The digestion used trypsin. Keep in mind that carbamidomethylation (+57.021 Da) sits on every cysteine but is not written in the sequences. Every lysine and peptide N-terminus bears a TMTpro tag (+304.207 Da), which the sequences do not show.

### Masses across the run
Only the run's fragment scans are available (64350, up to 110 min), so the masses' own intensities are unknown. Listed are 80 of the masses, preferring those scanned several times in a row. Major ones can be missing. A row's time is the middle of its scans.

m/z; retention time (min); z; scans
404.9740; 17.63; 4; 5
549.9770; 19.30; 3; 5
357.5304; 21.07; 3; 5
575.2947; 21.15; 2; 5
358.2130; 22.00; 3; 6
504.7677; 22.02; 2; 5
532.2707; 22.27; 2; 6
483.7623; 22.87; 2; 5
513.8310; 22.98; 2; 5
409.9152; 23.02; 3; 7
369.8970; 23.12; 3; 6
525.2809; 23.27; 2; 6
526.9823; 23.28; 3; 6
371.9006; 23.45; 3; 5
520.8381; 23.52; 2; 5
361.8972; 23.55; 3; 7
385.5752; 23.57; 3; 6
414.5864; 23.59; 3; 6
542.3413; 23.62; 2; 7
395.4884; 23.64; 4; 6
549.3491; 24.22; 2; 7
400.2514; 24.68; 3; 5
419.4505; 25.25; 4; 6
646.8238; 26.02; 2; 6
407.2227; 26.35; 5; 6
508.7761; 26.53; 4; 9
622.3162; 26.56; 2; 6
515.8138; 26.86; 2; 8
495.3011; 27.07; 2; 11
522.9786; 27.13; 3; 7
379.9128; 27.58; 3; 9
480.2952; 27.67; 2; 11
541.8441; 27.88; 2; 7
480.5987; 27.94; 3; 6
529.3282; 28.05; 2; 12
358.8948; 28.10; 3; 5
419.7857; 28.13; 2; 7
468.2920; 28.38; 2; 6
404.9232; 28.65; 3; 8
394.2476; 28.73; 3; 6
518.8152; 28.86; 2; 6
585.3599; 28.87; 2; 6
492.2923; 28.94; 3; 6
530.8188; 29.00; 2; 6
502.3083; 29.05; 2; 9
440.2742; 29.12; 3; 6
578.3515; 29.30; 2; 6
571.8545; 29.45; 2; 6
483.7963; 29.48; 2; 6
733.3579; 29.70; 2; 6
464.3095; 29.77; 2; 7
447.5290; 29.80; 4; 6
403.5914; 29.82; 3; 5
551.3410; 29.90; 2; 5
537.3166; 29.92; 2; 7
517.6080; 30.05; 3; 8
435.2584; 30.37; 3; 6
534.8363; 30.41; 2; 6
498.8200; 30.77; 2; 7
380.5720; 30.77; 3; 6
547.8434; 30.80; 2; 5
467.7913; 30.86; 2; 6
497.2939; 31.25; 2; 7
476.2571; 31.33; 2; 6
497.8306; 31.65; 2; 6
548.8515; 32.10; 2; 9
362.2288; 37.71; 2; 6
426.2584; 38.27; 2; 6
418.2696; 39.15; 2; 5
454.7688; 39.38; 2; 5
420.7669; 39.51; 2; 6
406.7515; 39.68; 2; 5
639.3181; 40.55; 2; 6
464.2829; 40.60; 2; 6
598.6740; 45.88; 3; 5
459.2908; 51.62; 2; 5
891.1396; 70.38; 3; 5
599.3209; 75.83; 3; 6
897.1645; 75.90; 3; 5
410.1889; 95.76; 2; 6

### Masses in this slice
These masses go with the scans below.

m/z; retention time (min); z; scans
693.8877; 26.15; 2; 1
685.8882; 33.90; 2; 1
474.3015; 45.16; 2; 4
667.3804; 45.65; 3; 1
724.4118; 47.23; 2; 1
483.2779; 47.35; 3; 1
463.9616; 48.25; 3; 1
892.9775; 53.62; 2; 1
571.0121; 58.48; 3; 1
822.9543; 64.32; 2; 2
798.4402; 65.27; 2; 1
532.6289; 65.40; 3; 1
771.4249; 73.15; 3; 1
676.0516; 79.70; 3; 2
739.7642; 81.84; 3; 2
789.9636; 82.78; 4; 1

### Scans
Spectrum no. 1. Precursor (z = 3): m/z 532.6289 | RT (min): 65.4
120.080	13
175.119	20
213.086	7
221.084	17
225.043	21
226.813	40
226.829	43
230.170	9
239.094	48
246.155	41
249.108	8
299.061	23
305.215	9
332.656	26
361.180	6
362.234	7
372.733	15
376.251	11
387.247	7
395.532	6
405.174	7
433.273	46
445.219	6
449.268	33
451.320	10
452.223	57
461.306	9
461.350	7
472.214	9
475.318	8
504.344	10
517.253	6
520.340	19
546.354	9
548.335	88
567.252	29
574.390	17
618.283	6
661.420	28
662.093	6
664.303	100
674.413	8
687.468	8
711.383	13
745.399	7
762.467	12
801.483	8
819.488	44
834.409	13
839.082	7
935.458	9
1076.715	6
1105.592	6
Top hit: SGVLTGLPDGYGR (99%)
Fragment assignments:
175.119 → y1
213.086 → int. PD
305.215 → intact tag
332.656 → y6^2
449.268 → b2
452.223 → y4
520.340 → a3
548.335 → b3
567.252 → y5
661.420 → b4
664.303 → y6
762.467 → b5
801.483 → b6-18
819.488 → b6
834.409 → y8
935.458 → y9

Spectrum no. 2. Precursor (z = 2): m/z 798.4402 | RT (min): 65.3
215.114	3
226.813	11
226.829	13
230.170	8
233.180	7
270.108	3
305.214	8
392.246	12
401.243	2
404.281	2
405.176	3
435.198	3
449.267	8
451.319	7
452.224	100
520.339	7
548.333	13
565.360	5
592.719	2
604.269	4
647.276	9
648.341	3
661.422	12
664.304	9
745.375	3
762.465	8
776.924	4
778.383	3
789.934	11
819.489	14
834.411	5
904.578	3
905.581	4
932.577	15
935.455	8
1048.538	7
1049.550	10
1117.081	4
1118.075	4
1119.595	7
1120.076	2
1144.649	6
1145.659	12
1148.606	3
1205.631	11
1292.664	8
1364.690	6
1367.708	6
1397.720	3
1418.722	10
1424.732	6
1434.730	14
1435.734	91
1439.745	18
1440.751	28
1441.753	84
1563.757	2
Same neutral mass as scan 1, at another charge and at about the same time. Recurring here: that scan's b3, b4, b5, b6, y4, y6, y8 and y9.
Top hit: SGVLTGLPDGYGR (99%)
Fragment assignments:
215.114 → y2-17
270.108 → int. PDG
305.214 → intact tag
392.246 → b1
435.198 → y4-17
449.267 → b2
452.224 → y4
520.339 → a3
548.333 → b3
647.276 → y6-17
661.422 → b4
664.304 → y6
762.465 → b5
789.934 → precursor-17^2
819.489 → b6
834.411 → y8
904.578 → a7
932.577 → b7
935.455 → y9
1048.538 → y10
1144.649 → b9

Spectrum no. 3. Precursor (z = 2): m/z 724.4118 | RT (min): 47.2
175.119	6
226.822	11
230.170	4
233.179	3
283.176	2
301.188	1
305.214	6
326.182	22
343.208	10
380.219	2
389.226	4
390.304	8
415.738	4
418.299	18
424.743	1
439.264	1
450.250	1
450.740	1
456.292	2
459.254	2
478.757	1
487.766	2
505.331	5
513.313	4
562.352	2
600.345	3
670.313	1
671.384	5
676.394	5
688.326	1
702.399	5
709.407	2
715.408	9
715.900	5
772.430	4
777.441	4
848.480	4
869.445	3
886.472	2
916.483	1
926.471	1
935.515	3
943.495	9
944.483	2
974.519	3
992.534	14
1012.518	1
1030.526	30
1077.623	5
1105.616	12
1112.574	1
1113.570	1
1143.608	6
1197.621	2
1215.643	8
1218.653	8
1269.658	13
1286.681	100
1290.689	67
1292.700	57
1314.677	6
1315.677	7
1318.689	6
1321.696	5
Top hit: LSGNTASGLPAR (99%)
Fragment assignments:
175.119 → y1
305.214 → intact tag
326.182 → y3-17
343.208 → y3
390.304 → a1
418.299 → b1
439.264 → y4-17
456.292 → y4
505.331 → b2
513.313 → y5
562.352 → b3
600.345 → y6
671.384 → y7
676.394 → b4
715.408 → precursor-18^2
715.900 → precursor-17^2
772.430 → y8
777.441 → b5
848.480 → b6
869.445 → y9-17
886.472 → y9
926.471 → y10-17
935.515 → b7
943.495 → y10
974.519 → b8-18
992.534 → b8
1012.518 → y11-18
1030.526 → y11
1077.623 → a9
1105.616 → b9

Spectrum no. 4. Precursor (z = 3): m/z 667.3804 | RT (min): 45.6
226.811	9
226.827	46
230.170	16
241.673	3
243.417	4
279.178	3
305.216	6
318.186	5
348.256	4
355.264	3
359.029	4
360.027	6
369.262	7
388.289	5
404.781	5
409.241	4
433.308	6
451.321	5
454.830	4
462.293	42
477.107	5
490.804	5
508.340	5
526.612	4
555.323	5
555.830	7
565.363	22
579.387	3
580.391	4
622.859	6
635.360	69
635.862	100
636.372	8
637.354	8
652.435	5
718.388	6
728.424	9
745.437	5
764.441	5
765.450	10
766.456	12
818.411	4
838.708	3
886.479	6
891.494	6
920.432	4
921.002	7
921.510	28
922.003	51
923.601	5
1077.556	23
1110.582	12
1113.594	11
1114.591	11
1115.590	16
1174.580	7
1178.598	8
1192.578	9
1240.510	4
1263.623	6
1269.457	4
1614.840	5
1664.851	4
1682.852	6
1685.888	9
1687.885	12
Top hit: KAN[Deamidated]GEYYGGK (99%)
Fragment assignments:
305.216 → intact tag
369.262 → b1^2
404.781 → b2^2
433.308 → y1-18
451.321 → y1
462.293 → b3^2
490.804 → b4^2
508.340 → y2
555.323 → b5^2
555.830 → b5^2+i
565.363 → y3
718.388 → b7^2
728.424 → y4
891.494 → y5
1077.556 → y7
1174.580 → y8-18
1192.578 → y8
1263.623 → y9

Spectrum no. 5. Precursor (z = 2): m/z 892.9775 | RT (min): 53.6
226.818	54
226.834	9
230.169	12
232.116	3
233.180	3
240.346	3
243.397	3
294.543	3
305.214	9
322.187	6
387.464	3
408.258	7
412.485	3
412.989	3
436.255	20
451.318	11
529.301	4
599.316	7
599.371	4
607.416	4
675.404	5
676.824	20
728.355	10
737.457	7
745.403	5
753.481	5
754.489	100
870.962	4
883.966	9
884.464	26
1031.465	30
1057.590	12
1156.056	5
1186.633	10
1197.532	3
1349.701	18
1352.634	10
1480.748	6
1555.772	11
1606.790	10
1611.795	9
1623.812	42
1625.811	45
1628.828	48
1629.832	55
Top hit: MYETSDFRK (99%)
Fragment assignments:
305.214 → intact tag
408.258 → a1
436.255 → b1
451.318 → y1
529.301 → y6^2
599.316 → b2
607.416 → y2
728.355 → b3
737.457 → y3-17
754.489 → y3
883.966 → precursor-18^2
884.464 → precursor-17^2
1031.465 → b6
1057.590 → y6
1186.633 → y7
1349.701 → y8

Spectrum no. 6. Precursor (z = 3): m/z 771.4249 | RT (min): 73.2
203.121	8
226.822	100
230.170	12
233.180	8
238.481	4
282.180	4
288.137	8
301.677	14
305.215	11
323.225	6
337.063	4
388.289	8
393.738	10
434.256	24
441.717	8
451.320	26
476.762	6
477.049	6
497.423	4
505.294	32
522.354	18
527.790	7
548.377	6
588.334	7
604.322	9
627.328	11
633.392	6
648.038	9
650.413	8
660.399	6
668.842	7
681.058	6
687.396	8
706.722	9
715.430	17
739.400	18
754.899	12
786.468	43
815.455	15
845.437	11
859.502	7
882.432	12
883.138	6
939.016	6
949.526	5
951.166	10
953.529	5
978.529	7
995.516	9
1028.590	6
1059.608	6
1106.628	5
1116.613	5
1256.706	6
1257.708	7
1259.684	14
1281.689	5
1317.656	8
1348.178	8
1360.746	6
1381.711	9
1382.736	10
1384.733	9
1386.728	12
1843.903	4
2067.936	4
Top hit: EPGVQHTAETVAQALTISR (99%)
Fragment assignments:
305.215 → intact tag
434.256 → b1
476.762 → b6^2
588.334 → b3
627.328 → b9^2
660.399 → y6
668.842 → b10-18^2
687.396 → b4
815.455 → b5
859.502 → y8
1059.608 → y10
1259.684 → y12
1360.746 → y13

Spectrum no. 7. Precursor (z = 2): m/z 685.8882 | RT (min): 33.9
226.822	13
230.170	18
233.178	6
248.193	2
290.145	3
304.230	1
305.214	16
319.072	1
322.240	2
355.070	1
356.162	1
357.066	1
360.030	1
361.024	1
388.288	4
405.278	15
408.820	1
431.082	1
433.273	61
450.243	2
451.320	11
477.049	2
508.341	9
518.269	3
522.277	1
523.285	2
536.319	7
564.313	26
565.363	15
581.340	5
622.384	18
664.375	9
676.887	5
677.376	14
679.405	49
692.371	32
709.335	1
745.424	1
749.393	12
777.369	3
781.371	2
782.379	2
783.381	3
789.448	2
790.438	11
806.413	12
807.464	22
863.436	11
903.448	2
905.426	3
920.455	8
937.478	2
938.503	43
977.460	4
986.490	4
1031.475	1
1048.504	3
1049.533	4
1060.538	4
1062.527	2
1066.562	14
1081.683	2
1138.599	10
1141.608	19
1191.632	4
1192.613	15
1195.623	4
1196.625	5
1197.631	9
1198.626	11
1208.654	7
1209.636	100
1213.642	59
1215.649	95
Top hit: QMQGGGGK (99%)
Fragment assignments:
305.214 → intact tag
405.278 → a1
433.273 → b1
451.320 → y1
508.341 → y2
536.319 → a2
564.313 → b2
565.363 → y3
622.384 → y4
664.375 → a3
676.887 → precursor-18^2
677.376 → precursor-17^2
679.405 → y5
692.371 → b3
749.393 → b4
790.438 → y6-17
806.413 → b5
807.464 → y6
863.436 → b6
920.455 → b7
938.503 → y7

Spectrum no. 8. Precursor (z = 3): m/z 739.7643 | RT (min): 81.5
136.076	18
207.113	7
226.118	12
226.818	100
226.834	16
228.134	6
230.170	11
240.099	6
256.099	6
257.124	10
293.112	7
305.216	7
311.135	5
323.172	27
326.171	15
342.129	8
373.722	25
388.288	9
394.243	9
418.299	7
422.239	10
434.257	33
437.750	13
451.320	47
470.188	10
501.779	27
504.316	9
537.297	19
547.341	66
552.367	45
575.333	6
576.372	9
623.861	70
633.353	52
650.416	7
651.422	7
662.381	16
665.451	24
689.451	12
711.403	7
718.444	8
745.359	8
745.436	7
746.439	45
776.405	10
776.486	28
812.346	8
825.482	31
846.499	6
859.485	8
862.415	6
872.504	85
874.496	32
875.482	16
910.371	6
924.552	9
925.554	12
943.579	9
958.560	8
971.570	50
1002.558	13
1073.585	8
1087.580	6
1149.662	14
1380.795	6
Top hit: EIPLDVPPQVCITK (99%)
Fragment assignments:
305.216 → intact tag
323.172 → int. PPQ
326.171 → int. PLD
422.239 → int. VPPQ
434.257 → b1
451.320 → y1
547.341 → b2
552.367 → y2
575.333 → y7^2
623.861 → y8^2
665.451 → y3
825.482 → y4
872.504 → b5
924.552 → y5
943.579 → a6
971.570 → b6
1149.662 → y7

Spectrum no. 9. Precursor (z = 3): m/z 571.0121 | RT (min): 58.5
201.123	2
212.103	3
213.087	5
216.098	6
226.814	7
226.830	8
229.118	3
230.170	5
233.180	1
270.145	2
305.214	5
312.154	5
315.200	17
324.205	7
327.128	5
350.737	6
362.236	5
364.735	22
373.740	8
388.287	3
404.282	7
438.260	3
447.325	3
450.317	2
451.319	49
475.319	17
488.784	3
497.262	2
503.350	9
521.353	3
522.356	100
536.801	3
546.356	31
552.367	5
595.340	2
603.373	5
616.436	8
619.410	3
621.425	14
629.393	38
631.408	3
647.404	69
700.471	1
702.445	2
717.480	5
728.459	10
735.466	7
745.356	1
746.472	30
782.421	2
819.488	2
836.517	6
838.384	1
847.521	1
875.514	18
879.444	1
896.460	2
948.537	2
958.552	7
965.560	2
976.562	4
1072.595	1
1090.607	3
Top hit: GIATVETNVAK (99%)
Fragment assignments:
201.123 → int. TV
216.098 → int. TN
229.118 → int. VE
305.214 → intact tag
362.236 → b1
447.325 → a2
451.319 → y1
475.319 → b2
522.356 → y2
546.356 → b3
619.410 → a4
621.425 → y3
629.393 → b4-18
647.404 → b4
728.459 → b5-18
735.466 → y4
746.472 → b5
819.488 → y5-17
836.517 → y5
847.521 → a6
875.514 → b6
948.537 → y6-17
958.552 → b7-18
965.560 → y6
976.562 → b7
1072.595 → b8-18
1090.607 → b8
Likely interfering peptide: VVLTPNDDTK, charge 3, m/z 570.67; its peaks: b2 503.350, y2 552.367, b3 616.436, b4 717.480, y4 782.421, y5 896.460

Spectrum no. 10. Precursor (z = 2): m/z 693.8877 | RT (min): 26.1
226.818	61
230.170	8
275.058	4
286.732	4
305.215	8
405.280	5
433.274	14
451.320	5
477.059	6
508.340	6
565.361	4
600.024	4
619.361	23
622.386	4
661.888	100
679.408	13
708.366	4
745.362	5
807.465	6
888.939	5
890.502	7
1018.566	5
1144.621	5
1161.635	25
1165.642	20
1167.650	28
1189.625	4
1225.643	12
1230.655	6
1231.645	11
Against scan 7, the neutral mass is about 16.00 Da heavier. The peaks in common include that scan's b1, y1, y2, y3, y4, y5 and y6. Moved by the same mass: scan 7's b3 to 708.366.
Top hit: QM[Oxidation]QGGGGK (90%)
Fragment assignments:
305.215 → intact tag
405.280 → a1
433.274 → b1
451.320 → y1
508.340 → y2
565.361 → y3
622.386 → y4
661.888 → precursor-64^2
679.408 → y5
708.366 → b3
807.465 → y6
890.502 → y7-64

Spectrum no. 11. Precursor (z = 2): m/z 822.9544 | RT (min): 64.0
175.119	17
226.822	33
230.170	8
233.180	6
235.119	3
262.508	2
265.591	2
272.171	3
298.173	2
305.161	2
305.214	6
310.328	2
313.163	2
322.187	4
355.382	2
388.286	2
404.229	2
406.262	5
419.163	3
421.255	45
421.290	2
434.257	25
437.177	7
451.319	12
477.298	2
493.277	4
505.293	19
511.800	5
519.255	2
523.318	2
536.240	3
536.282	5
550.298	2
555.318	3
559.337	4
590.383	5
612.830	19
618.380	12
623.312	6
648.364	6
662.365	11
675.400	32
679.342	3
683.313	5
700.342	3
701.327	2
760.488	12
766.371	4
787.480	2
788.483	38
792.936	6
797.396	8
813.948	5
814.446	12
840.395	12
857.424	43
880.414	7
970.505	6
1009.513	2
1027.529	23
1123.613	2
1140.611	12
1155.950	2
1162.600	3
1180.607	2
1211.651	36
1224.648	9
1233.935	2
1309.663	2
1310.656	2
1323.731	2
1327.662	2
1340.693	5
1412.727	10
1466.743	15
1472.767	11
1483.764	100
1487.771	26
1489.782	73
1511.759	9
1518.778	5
Top hit: EALGLPHSDVFR (99%)
Fragment assignments:
175.119 → y1
235.119 → int. PH
305.161 → y2-17
305.214 → intact tag
322.187 → y2
404.229 → y3-17
406.262 → a1
421.255 → y3
434.257 → b1
437.177 → int. PHSD
477.298 → a2
505.293 → b2
511.800 → b7^2
519.255 → y4-17
536.282 → y4
555.318 → b8^2
590.383 → a3
612.830 → b9^2
618.380 → b3
623.312 → y5
662.365 → b10^2
675.400 → b4
683.313 → int. PHSDVF
760.488 → a5
788.483 → b5
813.948 → precursor-18^2
814.446 → precursor-17^2
840.395 → y7-17
857.424 → y7
970.505 → y8
1009.513 → y9-18
1027.529 → y9
1140.611 → y10
1211.651 → y11
1224.648 → b9
1323.731 → b10

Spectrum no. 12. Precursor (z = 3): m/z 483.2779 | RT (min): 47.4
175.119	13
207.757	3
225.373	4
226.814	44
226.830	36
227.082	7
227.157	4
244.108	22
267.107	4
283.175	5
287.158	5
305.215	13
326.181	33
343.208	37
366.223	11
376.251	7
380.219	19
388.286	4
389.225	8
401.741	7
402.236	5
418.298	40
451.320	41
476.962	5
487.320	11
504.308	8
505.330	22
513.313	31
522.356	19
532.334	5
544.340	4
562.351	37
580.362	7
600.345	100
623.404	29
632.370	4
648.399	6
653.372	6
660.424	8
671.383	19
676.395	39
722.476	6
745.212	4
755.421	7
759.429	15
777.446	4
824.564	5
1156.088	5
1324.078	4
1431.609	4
Same neutral mass as scan 3, at another charge and at about the same time. Recurring here: that scan's b3, b4, b5, y1, y3, y5, y6 and y7.
Top hit: LSGNTASGLPAR (99%)
Fragment assignments:
175.119 → y1
305.215 → intact tag
326.181 → y3-17
343.208 → y3
418.298 → b1
487.320 → b2-18
505.330 → b2
513.313 → y5
544.340 → b3-18
562.351 → b3
600.345 → y6
648.399 → a4
653.372 → y7-18
671.383 → y7
676.395 → b4
759.429 → b5-18
777.446 → b5

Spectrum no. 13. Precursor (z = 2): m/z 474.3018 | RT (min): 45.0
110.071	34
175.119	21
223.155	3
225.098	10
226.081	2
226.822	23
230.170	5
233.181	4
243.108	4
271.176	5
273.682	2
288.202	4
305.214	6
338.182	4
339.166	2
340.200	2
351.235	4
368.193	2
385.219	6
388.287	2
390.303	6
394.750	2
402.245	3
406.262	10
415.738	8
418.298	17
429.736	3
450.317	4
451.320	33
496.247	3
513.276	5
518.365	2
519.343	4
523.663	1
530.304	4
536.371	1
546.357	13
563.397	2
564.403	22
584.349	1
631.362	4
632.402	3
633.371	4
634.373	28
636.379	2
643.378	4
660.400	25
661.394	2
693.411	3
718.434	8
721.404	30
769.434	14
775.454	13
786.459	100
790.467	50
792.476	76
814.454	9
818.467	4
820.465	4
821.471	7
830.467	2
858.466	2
Top hit: LGAGGIR (35%)
Fragment assignments:
175.119 → y1
271.176 → y2-17
288.202 → y2
305.214 → intact tag
385.219 → y4-17
390.303 → a1
402.245 → y4
418.298 → b1
513.276 → y6-17
518.365 → a3
530.304 → y6
546.357 → b3
632.402 → a5
660.400 → b5

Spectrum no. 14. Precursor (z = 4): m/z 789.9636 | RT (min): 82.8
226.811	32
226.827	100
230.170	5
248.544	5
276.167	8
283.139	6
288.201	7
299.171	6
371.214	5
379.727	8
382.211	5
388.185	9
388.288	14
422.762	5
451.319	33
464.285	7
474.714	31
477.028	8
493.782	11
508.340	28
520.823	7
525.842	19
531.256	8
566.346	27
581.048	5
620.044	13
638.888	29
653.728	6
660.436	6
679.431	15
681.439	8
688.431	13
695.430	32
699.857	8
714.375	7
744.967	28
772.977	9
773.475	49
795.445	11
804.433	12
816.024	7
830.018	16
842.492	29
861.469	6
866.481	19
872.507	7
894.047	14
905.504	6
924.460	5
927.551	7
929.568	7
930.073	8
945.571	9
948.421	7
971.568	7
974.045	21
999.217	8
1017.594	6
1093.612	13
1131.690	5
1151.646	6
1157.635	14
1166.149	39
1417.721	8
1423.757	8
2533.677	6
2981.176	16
Top hit: EKIAPEIVGLQATEQVYIDK (99%)
Fragment assignments:
299.171 → int. GLQ
451.319 → y1
525.842 → b4^2
566.346 → y2
638.888 → b6^2
679.431 → y3
695.430 → b7^2
744.967 → b8^2
773.475 → b9^2
830.018 → b10^2
842.492 → y4
894.047 → b11^2
929.568 → b12^2
930.073 → b12^2+i
971.568 → b13-17^2

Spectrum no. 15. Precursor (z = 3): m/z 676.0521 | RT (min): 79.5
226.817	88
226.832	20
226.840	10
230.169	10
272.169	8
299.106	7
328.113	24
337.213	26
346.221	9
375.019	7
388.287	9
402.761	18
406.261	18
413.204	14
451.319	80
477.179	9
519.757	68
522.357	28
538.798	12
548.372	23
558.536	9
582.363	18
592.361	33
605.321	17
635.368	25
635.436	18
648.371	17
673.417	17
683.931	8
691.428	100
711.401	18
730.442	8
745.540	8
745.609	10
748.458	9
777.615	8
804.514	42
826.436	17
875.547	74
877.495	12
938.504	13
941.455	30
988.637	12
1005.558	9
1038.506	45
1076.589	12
Top hit: TTQLEQAWELAK (99%)
Fragment assignments:
406.261 → b1
451.319 → y1
522.357 → y2
635.368 → b3
635.436 → y3
730.442 → b4-18
748.458 → b4
877.495 → b5
1005.558 → b6
1076.589 → b7
Likely interfering peptide: TVSVLALPNDEMK, charge 3, m/z 675.72; its peaks: y2 582.363, b3 592.361, b4 691.428, y3 711.401, b5 804.514, y4 826.436, b6 875.547, b7 988.637

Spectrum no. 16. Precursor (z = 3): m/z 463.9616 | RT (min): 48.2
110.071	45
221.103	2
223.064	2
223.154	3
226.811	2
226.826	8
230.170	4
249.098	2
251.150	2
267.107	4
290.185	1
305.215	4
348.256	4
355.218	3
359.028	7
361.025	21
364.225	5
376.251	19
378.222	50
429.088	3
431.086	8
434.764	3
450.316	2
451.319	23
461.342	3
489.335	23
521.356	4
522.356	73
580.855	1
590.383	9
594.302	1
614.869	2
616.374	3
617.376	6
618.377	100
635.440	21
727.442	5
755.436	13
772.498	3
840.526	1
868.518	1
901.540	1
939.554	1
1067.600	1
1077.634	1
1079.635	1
Top hit: AIEHIAK (99%)
Fragment assignments:
110.071 → H immonium
223.154 → int. HI-28
249.098 → int. EH-18
251.150 → int. HI
267.107 → int. EH
305.215 → intact tag
348.256 → a1
376.251 → b1
378.222 → b4^2
434.764 → b5^2
451.319 → y1
461.342 → a2
489.335 → b2
522.356 → y2
590.383 → a3
618.377 → b3
635.440 → y3
727.442 → a4
755.436 → b4
772.498 → y4
840.526 → a5
868.518 → b5
901.540 → y5
939.554 → b6

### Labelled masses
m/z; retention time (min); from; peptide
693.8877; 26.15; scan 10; QM[Oxidation]QGGGGK
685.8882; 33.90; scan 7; QMQGGGGK
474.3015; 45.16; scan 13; LGAGGIR (only a guess)
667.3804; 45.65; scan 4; KAN[Deamidated]GEYYGGK
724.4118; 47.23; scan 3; LSGNTASGLPAR
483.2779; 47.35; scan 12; LSGNTASGLPAR
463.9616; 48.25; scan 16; AIEHIAK
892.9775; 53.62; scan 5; MYETSDFRK
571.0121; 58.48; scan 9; GIATVETNVAK
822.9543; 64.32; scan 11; EALGLPHSDVFR
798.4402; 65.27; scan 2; SGVLTGLPDGYGR
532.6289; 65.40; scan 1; SGVLTGLPDGYGR
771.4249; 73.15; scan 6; EPGVQHTAETVAQALTISR
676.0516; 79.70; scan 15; TTQLEQAWELAK
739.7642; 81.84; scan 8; EIPLDVPPQVCITK
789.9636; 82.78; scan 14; EKIAPEIVGLQATEQVYIDK